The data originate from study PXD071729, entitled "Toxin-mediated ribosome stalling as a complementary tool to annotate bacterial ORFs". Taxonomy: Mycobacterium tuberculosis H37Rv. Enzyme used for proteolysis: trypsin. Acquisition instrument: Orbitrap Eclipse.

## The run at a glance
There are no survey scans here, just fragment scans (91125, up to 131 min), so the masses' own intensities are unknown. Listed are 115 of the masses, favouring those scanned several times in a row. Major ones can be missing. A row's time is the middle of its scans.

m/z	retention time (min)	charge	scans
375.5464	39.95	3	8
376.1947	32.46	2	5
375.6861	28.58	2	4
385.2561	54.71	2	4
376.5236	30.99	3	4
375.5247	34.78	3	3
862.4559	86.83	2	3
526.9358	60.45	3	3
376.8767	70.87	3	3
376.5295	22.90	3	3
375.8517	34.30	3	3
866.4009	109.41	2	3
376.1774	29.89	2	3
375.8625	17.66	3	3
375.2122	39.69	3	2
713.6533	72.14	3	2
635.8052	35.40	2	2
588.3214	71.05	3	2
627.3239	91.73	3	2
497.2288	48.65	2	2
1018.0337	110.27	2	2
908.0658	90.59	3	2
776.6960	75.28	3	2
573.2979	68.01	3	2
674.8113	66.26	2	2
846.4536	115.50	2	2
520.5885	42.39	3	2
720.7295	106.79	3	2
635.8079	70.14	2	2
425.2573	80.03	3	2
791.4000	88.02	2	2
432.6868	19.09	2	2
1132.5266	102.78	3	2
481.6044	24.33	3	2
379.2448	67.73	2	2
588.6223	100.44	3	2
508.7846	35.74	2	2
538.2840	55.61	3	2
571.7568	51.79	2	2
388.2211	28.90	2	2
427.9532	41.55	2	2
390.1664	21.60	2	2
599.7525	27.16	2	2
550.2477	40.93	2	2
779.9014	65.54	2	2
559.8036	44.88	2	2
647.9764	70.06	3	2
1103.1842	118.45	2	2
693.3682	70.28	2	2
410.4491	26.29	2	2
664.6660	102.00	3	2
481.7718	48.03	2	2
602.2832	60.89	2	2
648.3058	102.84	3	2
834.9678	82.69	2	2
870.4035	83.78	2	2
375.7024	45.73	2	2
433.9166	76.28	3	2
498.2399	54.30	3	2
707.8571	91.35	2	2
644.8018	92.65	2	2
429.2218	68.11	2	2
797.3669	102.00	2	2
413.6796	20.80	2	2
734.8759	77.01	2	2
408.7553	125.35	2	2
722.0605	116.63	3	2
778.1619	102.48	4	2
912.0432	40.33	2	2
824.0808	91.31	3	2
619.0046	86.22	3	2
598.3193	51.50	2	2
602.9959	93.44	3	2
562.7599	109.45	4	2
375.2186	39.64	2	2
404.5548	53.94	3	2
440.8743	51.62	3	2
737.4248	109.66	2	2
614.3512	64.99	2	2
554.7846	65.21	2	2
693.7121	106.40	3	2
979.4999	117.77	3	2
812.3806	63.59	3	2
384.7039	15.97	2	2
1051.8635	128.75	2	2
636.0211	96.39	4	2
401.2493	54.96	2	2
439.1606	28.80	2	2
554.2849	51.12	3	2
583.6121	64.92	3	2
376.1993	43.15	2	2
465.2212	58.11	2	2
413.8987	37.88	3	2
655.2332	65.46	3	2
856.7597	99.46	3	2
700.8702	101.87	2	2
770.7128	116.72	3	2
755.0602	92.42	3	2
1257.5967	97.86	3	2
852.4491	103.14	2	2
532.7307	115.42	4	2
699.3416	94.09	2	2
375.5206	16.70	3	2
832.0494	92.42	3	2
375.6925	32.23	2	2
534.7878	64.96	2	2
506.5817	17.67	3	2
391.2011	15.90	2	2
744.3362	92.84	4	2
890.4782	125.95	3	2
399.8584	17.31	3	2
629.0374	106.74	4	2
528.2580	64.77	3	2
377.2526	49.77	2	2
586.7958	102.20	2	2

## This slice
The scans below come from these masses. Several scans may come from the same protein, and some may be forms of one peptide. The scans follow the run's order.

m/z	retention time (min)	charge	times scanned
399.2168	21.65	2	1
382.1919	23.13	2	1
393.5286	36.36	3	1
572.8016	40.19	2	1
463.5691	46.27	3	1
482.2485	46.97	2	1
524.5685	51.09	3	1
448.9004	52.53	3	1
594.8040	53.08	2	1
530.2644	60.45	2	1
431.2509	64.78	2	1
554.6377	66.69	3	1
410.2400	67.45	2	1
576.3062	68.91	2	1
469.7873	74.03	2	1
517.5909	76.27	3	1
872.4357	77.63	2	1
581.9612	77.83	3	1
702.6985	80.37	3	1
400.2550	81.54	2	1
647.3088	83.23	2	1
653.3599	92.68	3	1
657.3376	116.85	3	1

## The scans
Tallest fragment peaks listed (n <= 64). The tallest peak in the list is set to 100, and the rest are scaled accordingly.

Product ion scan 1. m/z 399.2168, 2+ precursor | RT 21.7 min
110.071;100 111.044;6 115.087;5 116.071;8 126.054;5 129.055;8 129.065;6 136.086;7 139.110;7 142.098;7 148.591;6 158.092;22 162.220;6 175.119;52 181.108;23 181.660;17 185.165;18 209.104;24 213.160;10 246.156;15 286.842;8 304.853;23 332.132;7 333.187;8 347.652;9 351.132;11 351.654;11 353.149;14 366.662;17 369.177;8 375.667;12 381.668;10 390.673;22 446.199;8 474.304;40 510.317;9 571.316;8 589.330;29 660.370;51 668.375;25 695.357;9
Leading candidate: HADSIVR
Confidence: probable, 95%
Peaks accounted for: 110.071 is Imm-H, 175.119 is y(1), 660.370 is y(6), 474.304 is y(4), 589.330 is y(5), 209.104 is b(2), 181.108 is a(2), 158.092 is y(1)-NH3, 185.165 is IV-CO internal, 213.160 is IV internal, 571.316 is y(5)-H2O

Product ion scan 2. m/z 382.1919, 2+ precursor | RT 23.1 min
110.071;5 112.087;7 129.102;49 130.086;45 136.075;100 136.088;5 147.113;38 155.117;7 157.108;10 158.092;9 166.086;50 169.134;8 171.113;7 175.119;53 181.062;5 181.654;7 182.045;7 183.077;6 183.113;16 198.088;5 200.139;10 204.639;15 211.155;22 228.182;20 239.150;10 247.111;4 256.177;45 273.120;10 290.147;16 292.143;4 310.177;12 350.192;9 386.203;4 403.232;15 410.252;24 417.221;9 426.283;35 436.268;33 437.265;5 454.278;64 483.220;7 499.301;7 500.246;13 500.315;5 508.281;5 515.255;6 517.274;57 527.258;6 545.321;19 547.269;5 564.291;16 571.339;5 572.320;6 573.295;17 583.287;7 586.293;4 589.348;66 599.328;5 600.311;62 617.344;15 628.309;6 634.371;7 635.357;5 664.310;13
Leading candidate: VM(+15.99)EAAAR
Confidence: probable, 90%
Peaks accounted for: 600.311 is y(6)-CH4SO, 517.274 is y(5), 175.119 is y(1), 183.113 is b(2)-CH4SO, 664.310 is y(6), 500.246 is y(5)-NH3, 157.108 is y(1)-H2O, 350.192 is p-CH4SO 2+, 158.092 is y(1)-NH3, 112.087 is Imm-R-NH3, 247.111 is b(2)

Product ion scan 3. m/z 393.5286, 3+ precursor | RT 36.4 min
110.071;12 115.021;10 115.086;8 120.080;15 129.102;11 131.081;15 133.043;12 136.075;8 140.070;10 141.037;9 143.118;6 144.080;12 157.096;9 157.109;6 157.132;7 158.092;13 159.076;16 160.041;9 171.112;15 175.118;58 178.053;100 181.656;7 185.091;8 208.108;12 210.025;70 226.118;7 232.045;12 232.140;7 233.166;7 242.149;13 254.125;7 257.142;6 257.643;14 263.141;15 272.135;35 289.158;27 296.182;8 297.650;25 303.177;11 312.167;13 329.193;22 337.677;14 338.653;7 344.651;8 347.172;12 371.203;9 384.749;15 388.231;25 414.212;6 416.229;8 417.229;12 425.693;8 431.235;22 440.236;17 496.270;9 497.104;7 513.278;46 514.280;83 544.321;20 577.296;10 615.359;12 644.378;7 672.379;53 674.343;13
Leading candidate: IEFDPHQHR
Confidence: probable, 90%
Peaks accounted for: 175.118 is y(1), 440.236 is y(3), 120.080 is Imm-F, 337.677 is y(5) 2+, 674.343 is y(5), 158.092 is y(1)-NH3, 110.071 is Imm-H, 577.296 is y(4), 425.693 is b(7)-NH3 2+, 157.109 is y(1)-H2O

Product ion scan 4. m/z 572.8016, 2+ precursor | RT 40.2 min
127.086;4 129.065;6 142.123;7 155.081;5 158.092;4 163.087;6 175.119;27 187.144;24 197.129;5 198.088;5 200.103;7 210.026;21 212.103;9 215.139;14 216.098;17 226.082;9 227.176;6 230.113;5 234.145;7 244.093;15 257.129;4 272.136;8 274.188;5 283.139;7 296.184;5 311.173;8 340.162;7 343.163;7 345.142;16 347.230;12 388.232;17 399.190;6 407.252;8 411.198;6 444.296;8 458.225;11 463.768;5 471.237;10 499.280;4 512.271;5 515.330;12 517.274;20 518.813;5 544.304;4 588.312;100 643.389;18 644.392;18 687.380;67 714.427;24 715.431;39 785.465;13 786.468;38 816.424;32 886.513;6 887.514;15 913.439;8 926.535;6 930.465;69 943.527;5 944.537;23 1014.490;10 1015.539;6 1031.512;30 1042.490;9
Leading candidate: ITNEVAEVNR
Confidence: secure, 99%
Peaks accounted for: 588.312 is y(5), 930.465 is y(8), 687.380 is y(6), 816.424 is y(7), 1031.512 is y(9), 175.119 is y(1), 187.144 is a(2), 517.274 is y(4), 216.098 is TN internal, 388.232 is y(3), 345.142 is TNE internal, 244.093 is NE internal, 215.139 is b(2), 458.225 is b(4), 1014.490 is y(9)-NH3, 226.082 is NE-H2O internal, 311.173 is b(3)-H2O, 272.136 is y(2)-NH3, 913.439 is y(8)-NH3, 343.163 is NEV internal, 197.129 is b(2)-H2O, 198.088 is TN-H2O internal, 158.092 is y(1)-NH3
Further peaks fit a co-eluting peptide: GAAGTAAQAAVVR, charge 2, m/z 571.82; its peaks: 129.065 is b(2), 200.103 is b(3), 274.188 is y(2), 444.296 is y(4), 515.330 is y(5), 643.389 is y(6), 714.427 is y(7), 785.465 is y(8), 886.513 is y(9), 943.527 is y(10)

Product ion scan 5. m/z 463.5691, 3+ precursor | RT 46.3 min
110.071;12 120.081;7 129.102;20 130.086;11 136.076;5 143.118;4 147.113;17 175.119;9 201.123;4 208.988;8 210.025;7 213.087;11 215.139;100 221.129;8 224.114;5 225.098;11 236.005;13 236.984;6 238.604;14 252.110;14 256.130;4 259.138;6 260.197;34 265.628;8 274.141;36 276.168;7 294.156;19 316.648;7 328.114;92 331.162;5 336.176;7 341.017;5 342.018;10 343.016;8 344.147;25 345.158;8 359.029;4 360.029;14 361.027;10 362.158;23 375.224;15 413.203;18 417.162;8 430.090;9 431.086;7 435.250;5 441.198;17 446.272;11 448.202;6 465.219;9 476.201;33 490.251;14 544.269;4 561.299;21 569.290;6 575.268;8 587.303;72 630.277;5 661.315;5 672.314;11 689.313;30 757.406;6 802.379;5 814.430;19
Leading candidate: SHHNVGGLPDDLK
Confidence: secure, 99%
Peaks accounted for: 328.114 is PDD internal, 587.303 is y(5), 260.197 is y(2), 476.201 is b(4), 689.313 is b(7), 344.147 is b(3)-H2O, 362.158 is b(3), 129.102 is y(1)-H2O, 814.430 is y(8), 294.156 is y(5) 2+, 441.198 is LPDD internal, 147.113 is y(1), 375.224 is y(3), 490.251 is y(4), 238.604 is b(4) 2+, 110.071 is Imm-H, 225.098 is b(2), 130.086 is y(1)-NH3, 575.268 is b(5), 345.158 is b(7) 2+, 316.648 is b(6) 2+, 757.406 is y(7), 448.202 is a(4), 569.290 is y(5)-H2O, 661.315 is a(7)

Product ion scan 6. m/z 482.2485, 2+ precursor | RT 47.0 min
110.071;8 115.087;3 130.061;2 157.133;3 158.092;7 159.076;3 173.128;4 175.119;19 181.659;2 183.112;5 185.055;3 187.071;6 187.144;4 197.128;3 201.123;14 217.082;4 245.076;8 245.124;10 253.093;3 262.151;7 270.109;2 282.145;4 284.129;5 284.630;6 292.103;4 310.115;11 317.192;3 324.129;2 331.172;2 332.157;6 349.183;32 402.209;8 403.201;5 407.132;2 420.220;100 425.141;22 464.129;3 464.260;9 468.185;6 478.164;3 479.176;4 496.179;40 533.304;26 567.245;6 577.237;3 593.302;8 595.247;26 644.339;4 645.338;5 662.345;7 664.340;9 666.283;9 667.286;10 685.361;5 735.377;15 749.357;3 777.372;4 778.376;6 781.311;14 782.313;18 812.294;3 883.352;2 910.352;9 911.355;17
Leading candidate: EVAAEFAAR
Confidence: probable, 90%
Peaks accounted for: 175.119 is y(1), 735.377 is y(7), 201.123 is a(2), 664.340 is y(6), 464.260 is y(4), 593.302 is y(5), 158.092 is y(1)-NH3, 282.145 is b(3)-H2O, 317.192 is y(3)
Further peaks fit a co-eluting peptide: DGHDAVADEIASSR, charge 3, m/z 481.55; its peaks: 262.151 is y(2), 310.115 is b(3), 349.183 is y(3), 420.220 is y(4), 425.141 is b(4), 496.179 is b(5), 533.304 is y(5), 595.247 is b(6), 662.345 is y(6), 666.283 is b(7), 777.372 is y(7), 781.311 is b(8), 910.352 is b(9)

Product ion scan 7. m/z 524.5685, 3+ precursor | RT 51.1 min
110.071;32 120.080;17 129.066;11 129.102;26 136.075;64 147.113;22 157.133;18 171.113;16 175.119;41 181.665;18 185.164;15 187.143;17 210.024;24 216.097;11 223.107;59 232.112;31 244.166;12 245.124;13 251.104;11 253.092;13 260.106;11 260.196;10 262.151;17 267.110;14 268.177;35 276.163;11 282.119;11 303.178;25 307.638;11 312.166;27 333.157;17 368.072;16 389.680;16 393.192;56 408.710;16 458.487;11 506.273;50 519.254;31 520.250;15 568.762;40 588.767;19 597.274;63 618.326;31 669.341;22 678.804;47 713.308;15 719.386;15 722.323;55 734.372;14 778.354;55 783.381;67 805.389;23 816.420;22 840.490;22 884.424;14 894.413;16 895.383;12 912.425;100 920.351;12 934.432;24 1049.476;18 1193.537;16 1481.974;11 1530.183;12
Leading candidate: GASYGSHENYLMSR
Confidence: secure, 99%
Peaks accounted for: 912.425 is y(7), 783.381 is y(6), 136.075 is Imm-Y, 597.274 is y(10) 2+, 223.107 is SY-CO internal, 393.192 is y(3), 722.323 is y(12) 2+, 506.273 is y(4), 678.804 is y(11) 2+, 175.119 is y(1), 568.762 is y(9) 2+, 110.071 is Imm-H, 669.341 is y(5), 1049.476 is y(8), 262.151 is y(2), 1193.537 is y(10), 894.413 is y(7)-H2O, 713.308 is y(12)-H2O 2+, 267.110 is HE internal, 245.124 is y(2)-NH3, 129.066 is b(2), 251.104 is SY internal, 282.119 is GSH internal, 216.097 is b(3)

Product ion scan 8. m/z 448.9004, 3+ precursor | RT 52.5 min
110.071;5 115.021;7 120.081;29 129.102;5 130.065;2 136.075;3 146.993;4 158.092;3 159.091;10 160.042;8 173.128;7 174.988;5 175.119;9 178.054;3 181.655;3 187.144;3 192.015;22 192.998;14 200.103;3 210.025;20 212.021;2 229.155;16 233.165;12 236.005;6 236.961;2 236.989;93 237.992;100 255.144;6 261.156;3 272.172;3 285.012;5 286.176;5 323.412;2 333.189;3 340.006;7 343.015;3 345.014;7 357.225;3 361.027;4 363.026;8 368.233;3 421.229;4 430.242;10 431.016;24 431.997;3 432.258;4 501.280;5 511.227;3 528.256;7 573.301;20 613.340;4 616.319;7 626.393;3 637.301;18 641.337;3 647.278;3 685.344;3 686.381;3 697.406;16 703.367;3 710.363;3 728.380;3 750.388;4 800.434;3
Leading candidate: QRENLSWSAPR isolated at M+1
Confidence: probable, 90%
Peaks accounted for: 430.242 is y(4), 159.091 is Imm-W, 175.119 is y(1), 616.319 is y(5), 528.256 is b(4), 255.144 is y(2)-NH3, 613.340 is a(5), 272.172 is y(2), 710.363 is b(6)-H2O, 511.227 is b(4)-NH3, 685.344 is y(6)-H2O, 728.380 is b(6), 641.337 is b(5), 158.092 is y(1)-NH3

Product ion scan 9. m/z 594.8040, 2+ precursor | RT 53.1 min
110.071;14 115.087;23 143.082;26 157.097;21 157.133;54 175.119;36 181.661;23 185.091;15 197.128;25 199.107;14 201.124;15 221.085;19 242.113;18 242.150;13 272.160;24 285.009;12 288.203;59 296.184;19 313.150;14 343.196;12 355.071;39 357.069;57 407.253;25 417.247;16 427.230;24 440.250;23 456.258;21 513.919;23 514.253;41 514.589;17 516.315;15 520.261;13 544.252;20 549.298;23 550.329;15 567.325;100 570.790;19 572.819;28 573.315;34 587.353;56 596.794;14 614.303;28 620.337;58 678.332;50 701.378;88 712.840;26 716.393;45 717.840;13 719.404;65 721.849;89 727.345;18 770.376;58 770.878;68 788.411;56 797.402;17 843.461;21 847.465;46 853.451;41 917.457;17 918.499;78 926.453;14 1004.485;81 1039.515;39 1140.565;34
Leading candidate: AISESPAAGMVR
Confidence: probable, 90%
Peaks accounted for: 701.378 is y(7), 1004.485 is y(10), 788.411 is y(8), 157.133 is a(2), 175.119 is y(1), 272.160 is b(3), 917.457 is y(9)
Further peaks fit a co-eluting peptide: AAVPSGASTGEHEAVELR, charge 3, m/z 594.30; its peaks: 143.082 is b(2), 242.150 is b(3), 288.203 is y(2), 417.247 is y(3), 516.315 is y(4), 587.353 is y(5), 716.393 is y(6), 853.451 is y(7), 1039.515 is y(9), 1140.565 is y(10)

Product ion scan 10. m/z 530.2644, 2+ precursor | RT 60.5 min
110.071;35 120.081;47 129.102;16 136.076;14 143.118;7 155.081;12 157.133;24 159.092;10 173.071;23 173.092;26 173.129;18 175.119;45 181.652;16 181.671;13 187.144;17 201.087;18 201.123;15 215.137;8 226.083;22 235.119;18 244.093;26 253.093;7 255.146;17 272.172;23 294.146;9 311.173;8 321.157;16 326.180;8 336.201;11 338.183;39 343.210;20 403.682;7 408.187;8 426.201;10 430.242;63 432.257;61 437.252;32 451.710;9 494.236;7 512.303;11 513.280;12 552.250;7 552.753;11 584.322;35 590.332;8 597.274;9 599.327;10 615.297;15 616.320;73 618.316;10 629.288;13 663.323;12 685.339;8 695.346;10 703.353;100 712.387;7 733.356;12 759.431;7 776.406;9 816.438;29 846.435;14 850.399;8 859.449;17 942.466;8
Leading candidate: ENLSWSAPR
Confidence: secure, 99%
Peaks accounted for: 703.353 is y(6), 616.320 is y(5), 430.242 is y(4), 175.119 is y(1), 816.438 is y(7), 244.093 is b(2), 272.172 is y(2), 226.083 is b(2)-H2O, 343.210 is y(3), 255.146 is y(2)-NH3, 159.092 is Imm-W, 426.201 is b(4)-H2O, 685.339 is y(6)-H2O, 326.180 is y(3)-NH3

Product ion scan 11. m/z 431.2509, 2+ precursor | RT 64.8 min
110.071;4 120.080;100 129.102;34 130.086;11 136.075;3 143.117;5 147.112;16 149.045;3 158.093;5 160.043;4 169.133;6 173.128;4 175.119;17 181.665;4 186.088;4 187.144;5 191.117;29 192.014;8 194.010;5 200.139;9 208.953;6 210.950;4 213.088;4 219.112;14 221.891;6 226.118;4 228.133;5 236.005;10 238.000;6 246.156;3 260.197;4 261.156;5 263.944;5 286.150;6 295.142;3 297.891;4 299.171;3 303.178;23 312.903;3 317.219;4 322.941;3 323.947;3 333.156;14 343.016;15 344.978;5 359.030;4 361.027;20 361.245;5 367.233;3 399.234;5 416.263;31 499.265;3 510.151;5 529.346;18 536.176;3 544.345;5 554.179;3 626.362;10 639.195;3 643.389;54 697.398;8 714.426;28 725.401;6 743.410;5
Leading candidate: FANLIGAR
Confidence: secure, 99%
Peaks accounted for: 120.080 is Imm-F, 643.389 is y(6), 416.263 is y(4), 191.117 is a(2), 714.426 is y(7), 303.178 is y(3), 529.346 is y(5), 175.119 is y(1), 219.112 is b(2), 333.156 is b(3), 626.362 is y(6)-NH3, 200.139 is NL-CO internal, 697.398 is y(7)-NH3, 286.150 is y(3)-NH3, 399.234 is y(4)-NH3, 158.093 is y(1)-NH3, 228.133 is NL internal, 186.088 is AN internal, 299.171 is ANL internal, 246.156 is y(2)

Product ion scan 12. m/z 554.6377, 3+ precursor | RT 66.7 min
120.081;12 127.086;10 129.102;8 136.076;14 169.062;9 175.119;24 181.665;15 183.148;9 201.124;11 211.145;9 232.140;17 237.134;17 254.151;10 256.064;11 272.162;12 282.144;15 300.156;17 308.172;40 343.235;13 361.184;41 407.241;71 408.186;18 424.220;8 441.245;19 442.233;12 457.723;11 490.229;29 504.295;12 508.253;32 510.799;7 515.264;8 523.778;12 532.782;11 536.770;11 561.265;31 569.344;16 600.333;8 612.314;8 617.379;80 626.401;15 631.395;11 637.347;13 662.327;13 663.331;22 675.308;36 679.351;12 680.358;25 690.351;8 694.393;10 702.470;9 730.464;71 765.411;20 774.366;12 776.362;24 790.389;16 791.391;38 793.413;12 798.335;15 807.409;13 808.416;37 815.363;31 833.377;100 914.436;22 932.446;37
Leading candidate: VHAVPLIVGTNAEEGR
Confidence: secure, 99%
Peaks accounted for: 833.377 is y(8), 617.379 is b(6), 407.241 is b(4), 730.464 is b(7), 361.184 is y(3), 308.172 is b(3), 932.446 is y(9), 675.308 is y(6), 561.265 is y(5), 815.363 is y(8)-H2O, 490.229 is y(4), 776.362 is y(7), 175.119 is y(1), 914.436 is y(9)-H2O, 408.186 is y(8)-H2O 2+, 232.140 is y(2), 237.134 is b(2), 504.295 is b(5), 457.723 is y(9)-H2O 2+, 702.470 is a(7), 211.145 is PL internal, 183.148 is PL-CO internal

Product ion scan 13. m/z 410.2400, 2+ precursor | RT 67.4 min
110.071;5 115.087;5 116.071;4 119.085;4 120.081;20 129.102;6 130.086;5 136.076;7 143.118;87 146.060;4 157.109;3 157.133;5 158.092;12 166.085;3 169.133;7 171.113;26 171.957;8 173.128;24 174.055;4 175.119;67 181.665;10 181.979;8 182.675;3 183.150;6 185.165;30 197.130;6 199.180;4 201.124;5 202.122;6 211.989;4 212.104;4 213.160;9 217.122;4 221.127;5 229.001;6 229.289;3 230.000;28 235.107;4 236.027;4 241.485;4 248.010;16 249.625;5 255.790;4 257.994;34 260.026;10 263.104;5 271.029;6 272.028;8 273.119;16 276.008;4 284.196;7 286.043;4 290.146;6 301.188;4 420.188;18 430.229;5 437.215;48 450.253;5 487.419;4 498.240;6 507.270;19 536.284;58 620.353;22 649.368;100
Leading candidate: AVLVFDR
Confidence: secure, 99%
Peaks accounted for: 649.368 is y(5), 143.118 is a(2), 175.119 is y(1), 536.284 is y(4), 437.215 is y(3), 185.165 is VL-CO internal, 171.113 is b(2), 120.081 is Imm-F, 420.188 is y(3)-NH3, 273.119 is y(2)-NH3, 158.092 is y(1)-NH3, 213.160 is VL internal, 284.196 is b(3), 290.146 is y(2), 263.104 is FD internal, 235.107 is FD-CO internal, 157.109 is y(1)-H2O

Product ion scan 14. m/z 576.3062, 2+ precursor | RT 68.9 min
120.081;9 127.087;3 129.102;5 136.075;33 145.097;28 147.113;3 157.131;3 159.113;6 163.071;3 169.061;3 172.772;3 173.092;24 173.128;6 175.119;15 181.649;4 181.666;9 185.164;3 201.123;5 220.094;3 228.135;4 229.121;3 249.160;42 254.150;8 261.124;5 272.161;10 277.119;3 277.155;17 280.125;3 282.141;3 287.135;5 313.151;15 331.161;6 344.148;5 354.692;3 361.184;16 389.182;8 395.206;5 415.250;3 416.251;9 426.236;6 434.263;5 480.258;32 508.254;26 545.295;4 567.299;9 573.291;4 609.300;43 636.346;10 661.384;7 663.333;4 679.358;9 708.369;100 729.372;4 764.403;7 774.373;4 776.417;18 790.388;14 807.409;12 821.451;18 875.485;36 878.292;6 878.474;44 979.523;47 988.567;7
Leading candidate: TATGIVEGFTR
Confidence: secure, 99%
Peaks accounted for: 708.369 is y(6), 979.523 is y(9), 878.474 is y(8), 609.300 is y(5), 480.258 is y(4), 145.097 is a(2), 173.092 is b(2), 821.451 is y(7), 313.151 is b(4)-H2O, 175.119 is y(1), 272.161 is TGI internal, 567.299 is p-H2O 2+, 120.081 is Imm-F, 254.150 is TGI-H2O internal, 426.236 is b(5)-H2O, 331.161 is b(4), 729.372 is b(8), 354.692 is y(6) 2+
Further peaks fit a co-eluting peptide: YLVDVQSVTK, charge 2, m/z 576.32; its peaks: 147.113 is y(1), 277.155 is b(2), 434.263 is y(4), 661.384 is y(6), 776.417 is y(7), 875.485 is y(8), 988.567 is y(9)

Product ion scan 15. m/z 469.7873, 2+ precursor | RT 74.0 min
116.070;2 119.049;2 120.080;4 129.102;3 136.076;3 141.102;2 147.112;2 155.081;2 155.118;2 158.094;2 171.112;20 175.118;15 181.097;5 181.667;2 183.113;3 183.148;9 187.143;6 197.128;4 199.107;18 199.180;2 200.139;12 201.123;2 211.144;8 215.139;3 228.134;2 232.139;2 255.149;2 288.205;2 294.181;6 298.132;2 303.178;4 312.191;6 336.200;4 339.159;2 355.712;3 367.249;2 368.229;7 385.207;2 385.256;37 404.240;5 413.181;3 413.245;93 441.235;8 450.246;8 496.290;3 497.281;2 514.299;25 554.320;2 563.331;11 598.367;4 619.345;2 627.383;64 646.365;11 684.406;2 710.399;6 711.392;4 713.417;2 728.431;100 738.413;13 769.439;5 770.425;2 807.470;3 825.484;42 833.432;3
Leading candidate: IPTLEPLR
Confidence: secure, 99%
Peaks accounted for: 728.431 is y(6), 413.245 is y(7) 2+, 627.383 is y(5), 825.484 is y(7), 385.256 is y(3), 514.299 is y(4), 171.112 is PT-CO internal, 199.107 is PT internal, 175.118 is y(1), 183.148 is a(2), 211.144 is b(2), 441.235 is PTLE internal, 368.229 is y(3)-NH3, 294.181 is b(3)-H2O, 187.143 is TL-CO internal, 312.191 is b(3), 181.097 is PT-H2O internal, 404.240 is y(7)-H2O 2+, 197.128 is TL-H2O internal, 496.290 is y(4)-H2O, 215.139 is TL internal, 807.470 is y(7)-H2O, 355.712 is y(6)-H2O 2+, 554.320 is b(5), 367.249 is y(3)-H2O, 288.205 is y(2), 158.094 is y(1)-NH3

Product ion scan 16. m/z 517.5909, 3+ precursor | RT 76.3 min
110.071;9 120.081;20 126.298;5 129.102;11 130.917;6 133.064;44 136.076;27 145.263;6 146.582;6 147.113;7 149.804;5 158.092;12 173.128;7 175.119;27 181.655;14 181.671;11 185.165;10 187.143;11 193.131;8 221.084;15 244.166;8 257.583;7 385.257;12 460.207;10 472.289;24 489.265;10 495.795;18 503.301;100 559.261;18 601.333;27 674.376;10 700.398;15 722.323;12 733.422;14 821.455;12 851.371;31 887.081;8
Leading candidate: TRWDYEVESPLR
Confidence: secure, 99%
Peaks accounted for: 851.371 is b(6), 175.119 is y(1), 136.076 is Imm-Y, 601.333 is y(5), 472.289 is y(4), 559.261 is b(4), 700.398 is y(6), 385.257 is y(3), 722.323 is b(5), 158.092 is y(1)-NH3, 193.131 is y(3) 2+

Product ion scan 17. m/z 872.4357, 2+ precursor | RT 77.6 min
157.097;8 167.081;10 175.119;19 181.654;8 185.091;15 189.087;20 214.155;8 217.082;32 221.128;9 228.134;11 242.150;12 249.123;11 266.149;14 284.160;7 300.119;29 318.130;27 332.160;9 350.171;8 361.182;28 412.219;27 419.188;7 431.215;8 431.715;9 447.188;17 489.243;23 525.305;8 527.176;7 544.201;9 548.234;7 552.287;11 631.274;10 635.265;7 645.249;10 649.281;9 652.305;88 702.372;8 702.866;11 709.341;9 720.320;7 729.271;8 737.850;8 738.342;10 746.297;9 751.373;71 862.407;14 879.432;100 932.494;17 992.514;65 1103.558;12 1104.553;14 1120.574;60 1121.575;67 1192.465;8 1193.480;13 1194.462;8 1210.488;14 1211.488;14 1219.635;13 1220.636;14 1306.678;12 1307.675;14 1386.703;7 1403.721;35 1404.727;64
Leading candidate: VGIGPSGDEPGFQLSQR
Confidence: probable, 90%
Peaks accounted for: 652.305 is y(12)-NH3 2+, 175.119 is y(1), 932.494 is y(8), 709.341 is y(13) 2+, 157.097 is b(2), 737.850 is y(14) 2+
Further peaks fit a co-eluting peptide: SETFTTADDNQPSVQIQVYQGER, charge 3, m/z 871.74; its peaks: 217.082 is b(2), 318.130 is b(3), 361.182 is y(3), 489.243 is y(4), 751.373 is y(6), 879.432 is y(7), 992.514 is y(8), 1120.574 is y(9), 1210.488 is b(11), 1219.635 is y(10), 1306.678 is y(11), 1403.721 is y(12)

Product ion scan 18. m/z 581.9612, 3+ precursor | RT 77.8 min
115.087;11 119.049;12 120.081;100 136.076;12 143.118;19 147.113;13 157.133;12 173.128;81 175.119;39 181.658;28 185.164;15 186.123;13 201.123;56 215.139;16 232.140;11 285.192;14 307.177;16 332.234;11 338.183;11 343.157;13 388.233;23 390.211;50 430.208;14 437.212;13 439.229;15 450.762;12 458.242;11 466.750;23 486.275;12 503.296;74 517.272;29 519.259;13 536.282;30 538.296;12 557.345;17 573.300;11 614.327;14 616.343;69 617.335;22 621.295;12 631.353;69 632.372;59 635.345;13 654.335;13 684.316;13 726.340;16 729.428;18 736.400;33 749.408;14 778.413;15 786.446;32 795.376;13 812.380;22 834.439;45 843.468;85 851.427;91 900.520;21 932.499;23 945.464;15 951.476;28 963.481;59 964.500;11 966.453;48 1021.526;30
Leading candidate: VGIGPSGDEPGFQLSQR
Confidence: probable, 90%
Peaks accounted for: 120.081 is Imm-F, 503.296 is y(4), 631.353 is y(5), 390.211 is y(3), 966.453 is b(11), 175.119 is y(1), 932.499 is y(8), 466.750 is y(8) 2+, 812.380 is b(9), 307.177 is y(5)-H2O 2+, 778.413 is y(6), 614.327 is y(5)-NH3, 430.208 is PGFQ internal, 486.275 is y(4)-NH3, 458.242 is y(8)-NH3 2+
Further peaks fit a co-eluting peptide: DGFGGIVEGVGR, charge 2, m/z 581.80; its peaks: 232.140 is y(2), 388.233 is y(4), 517.272 is y(5), 616.343 is y(6), 729.428 is y(7), 786.446 is y(8), 843.468 is y(9)

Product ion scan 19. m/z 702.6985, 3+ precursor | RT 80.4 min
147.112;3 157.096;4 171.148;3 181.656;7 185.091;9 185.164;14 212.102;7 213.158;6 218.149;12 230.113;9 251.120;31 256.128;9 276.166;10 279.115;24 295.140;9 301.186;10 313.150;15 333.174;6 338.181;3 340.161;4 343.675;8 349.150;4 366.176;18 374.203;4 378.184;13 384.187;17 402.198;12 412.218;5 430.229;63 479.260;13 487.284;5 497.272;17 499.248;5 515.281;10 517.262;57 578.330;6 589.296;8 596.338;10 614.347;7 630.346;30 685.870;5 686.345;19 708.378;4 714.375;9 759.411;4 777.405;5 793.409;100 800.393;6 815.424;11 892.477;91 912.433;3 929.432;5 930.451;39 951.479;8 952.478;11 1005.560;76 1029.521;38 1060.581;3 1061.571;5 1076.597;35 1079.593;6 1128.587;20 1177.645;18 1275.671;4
Leading candidate: LVTEHQVLSAVENPPTDTR
Confidence: probable, 90%
Peaks accounted for: 686.345 is y(6), 1177.645 is b(11), 185.164 is a(2), 276.166 is y(2), 343.675 is y(6) 2+, 589.296 is y(5), 213.158 is b(2), 800.393 is y(7), 1061.571 is b(10)-NH3, 929.432 is y(8), 708.378 is b(6), 759.411 is b(14) 2+, 1060.581 is b(10)-H2O

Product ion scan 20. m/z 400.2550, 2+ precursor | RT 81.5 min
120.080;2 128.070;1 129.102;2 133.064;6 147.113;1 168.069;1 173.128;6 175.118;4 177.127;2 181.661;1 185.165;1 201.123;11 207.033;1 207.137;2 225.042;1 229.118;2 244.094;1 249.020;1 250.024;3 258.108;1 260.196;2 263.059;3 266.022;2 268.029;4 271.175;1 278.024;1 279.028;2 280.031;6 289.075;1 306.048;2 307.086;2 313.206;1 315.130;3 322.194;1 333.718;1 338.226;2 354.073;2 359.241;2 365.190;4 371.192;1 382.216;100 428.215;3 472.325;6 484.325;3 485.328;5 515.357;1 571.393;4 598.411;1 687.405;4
Leading candidate: DLVLALR
Confidence: probable, 90%
Peaks accounted for: 201.123 is a(2), 472.325 is y(4), 175.118 is y(1), 571.393 is y(5), 359.241 is y(3), 229.118 is b(2), 271.175 is y(2)-NH3

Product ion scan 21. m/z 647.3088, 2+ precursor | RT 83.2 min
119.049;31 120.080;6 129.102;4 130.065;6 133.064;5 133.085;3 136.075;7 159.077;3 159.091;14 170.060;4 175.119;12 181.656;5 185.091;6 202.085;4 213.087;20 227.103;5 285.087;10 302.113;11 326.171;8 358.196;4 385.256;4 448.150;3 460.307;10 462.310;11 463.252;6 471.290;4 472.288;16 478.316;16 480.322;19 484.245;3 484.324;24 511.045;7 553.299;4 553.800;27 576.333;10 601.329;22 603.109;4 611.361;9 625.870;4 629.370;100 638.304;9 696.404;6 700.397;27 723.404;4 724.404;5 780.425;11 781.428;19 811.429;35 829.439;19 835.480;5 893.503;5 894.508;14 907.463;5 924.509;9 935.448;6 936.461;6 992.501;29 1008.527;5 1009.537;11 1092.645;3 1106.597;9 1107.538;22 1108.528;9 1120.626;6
Against scan 16, this peptide measures about 257.15 Da lighter. Shared peaks include that scan's y(1), y(3), y(4), y(5) and y(6). Shifted by that mass: scan 16's b(4) to 302.113 (b(2) here).
Leading candidate: WDYEVESPLR
Confidence: secure, 99%
Peaks accounted for: 811.429 is y(7)-H2O, 992.501 is y(8), 700.397 is y(6), 601.329 is y(5), 1107.538 is y(9), 829.439 is y(7), 472.288 is y(4), 159.091 is Imm-W, 175.119 is y(1), 302.113 is b(2), 638.304 is p-H2O 2+, 136.075 is Imm-Y, 385.256 is y(3)
Further peaks fit a co-eluting peptide: GEPDLGFISAASK, charge 2, m/z 646.33; its peaks: 463.252 is y(5), 576.333 is y(6), 723.404 is y(7), 780.425 is y(8), 893.503 is y(9)

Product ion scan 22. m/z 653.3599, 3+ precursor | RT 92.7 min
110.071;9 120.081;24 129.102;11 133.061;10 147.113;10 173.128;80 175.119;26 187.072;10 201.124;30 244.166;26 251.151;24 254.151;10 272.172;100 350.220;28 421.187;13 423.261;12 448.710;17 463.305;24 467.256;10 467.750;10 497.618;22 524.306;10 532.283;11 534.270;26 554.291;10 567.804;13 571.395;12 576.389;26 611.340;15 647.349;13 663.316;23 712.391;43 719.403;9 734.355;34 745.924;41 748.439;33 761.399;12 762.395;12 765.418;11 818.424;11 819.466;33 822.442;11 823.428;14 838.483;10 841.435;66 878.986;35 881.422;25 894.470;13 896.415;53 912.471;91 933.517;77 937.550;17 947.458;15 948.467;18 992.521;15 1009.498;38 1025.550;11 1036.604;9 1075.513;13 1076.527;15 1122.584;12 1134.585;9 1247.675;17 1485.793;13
Leading candidate: LHVIIGDANLAETSTYLK
Confidence: secure, 99%
Peaks accounted for: 912.471 is y(8), 933.517 is b(9), 841.435 is y(7), 712.391 is y(6), 748.439 is b(7), 819.466 is b(8), 350.220 is b(3), 576.389 is b(5), 463.305 is b(4), 251.151 is b(2), 611.340 is y(5), 823.428 is y(7)-H2O, 647.349 is p-H2O 3+, 894.470 is y(8)-H2O, 1122.584 is y(10)-NH3, 423.261 is y(3), 1025.550 is y(9), 129.102 is y(1)-H2O, 467.256 is b(9) 2+, 147.113 is y(1), 524.306 is y(4), 110.071 is Imm-H
Further peaks fit a co-eluting peptide: VRDYINGEQFAELMDR, charge 3, m/z 652.65; its peaks: 175.119 is y(1), 421.187 is y(3), 534.270 is b(4), 663.316 is y(5), 734.355 is y(6), 761.399 is b(6), 881.422 is y(7), 947.458 is b(8), 1075.513 is b(9)

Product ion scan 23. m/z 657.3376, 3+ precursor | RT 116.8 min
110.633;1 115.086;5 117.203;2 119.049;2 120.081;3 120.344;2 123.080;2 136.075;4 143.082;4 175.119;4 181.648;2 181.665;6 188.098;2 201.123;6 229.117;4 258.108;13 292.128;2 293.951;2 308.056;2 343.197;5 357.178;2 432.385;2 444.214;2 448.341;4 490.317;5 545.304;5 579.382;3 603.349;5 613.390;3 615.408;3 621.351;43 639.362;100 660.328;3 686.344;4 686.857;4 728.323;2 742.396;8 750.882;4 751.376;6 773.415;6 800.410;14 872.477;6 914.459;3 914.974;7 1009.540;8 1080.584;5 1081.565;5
Leading candidate: AADIVETW(+3.99)AHVLDQLER
Confidence: probable, 85%
Peaks accounted for: 800.410 is y(13) 2+, 258.108 is b(3), 1009.540 is y(8), 773.415 is y(6), 872.477 is y(7), 545.304 is y(4), 1080.584 is y(9), 115.086 is a(2), 750.882 is y(12) 2+, 686.344 is y(11) 2+, 143.082 is b(2), 175.119 is y(1), 914.459 is y(15) 2+, 660.328 is y(5), 357.178 is LDQ internal

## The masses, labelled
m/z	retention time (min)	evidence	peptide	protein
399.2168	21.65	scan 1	HADSIVR	guaA
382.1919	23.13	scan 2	VM(+15.99)EAAAR	dop
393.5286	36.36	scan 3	IEFDPHQHR	lipT
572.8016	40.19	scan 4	ITNEVAEVNR	guaA
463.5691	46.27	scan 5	SHHNVGGLPDDLK	guaA
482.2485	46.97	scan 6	EVAAEFAAR	lipT
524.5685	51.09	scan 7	GASYGSHENYLMSR	dop
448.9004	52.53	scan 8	QRENLSWSAPR isolated at M+1	dop
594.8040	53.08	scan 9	AISESPAAGMVR	lipT
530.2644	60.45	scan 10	ENLSWSAPR	dop
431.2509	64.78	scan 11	FANLIGAR	lipT
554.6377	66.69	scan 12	VHAVPLIVGTNAEEGR	lipT
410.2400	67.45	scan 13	AVLVFDR	lipT
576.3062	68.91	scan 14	TATGIVEGFTR	lipT
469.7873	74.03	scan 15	IPTLEPLR	dop
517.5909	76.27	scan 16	TRWDYEVESPLR	dop
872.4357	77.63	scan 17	VGIGPSGDEPGFQLSQR	dop
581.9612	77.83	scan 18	VGIGPSGDEPGFQLSQR	dop
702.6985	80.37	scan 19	LVTEHQVLSAVENPPTDTR	dop
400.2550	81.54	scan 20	DLVLALR	lipT
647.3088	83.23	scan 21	WDYEVESPLR	dop
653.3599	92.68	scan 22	LHVIIGDANLAETSTYLK	dop
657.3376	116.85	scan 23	AADIVETW(+3.99)AHVLDQLER	dop

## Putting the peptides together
- Scans 1, 4 and 5: 3 peptides of GMP synthase [glutamine-hydrolyzing] (guaA, P9WMS7). These scans cover residues 356-368, 425-431 and 500-509 of its 525 residues.
- Scans 2, 7, 8, 10, 15, 16, 17, 18, 19, 21, 22 and 23: 11 peptides of Pup deamidase/depupylase (dop, P9WNU9). These scans cover residues 46-57, 122-128, 150-163, 190-206, 241-258, 338-354, 377-387, 417-435 and 470-477 of its 505 residues.
- Scans 3, 6, 9, 11, 12, 13, 14 and 20: 8 peptides of Carboxylic ester hydrolase (lipT, O53488). These scans cover residues 20-30, 176-182, 226-237, 240-256, 315-330, 482-488 and 492-500 of its 511 residues.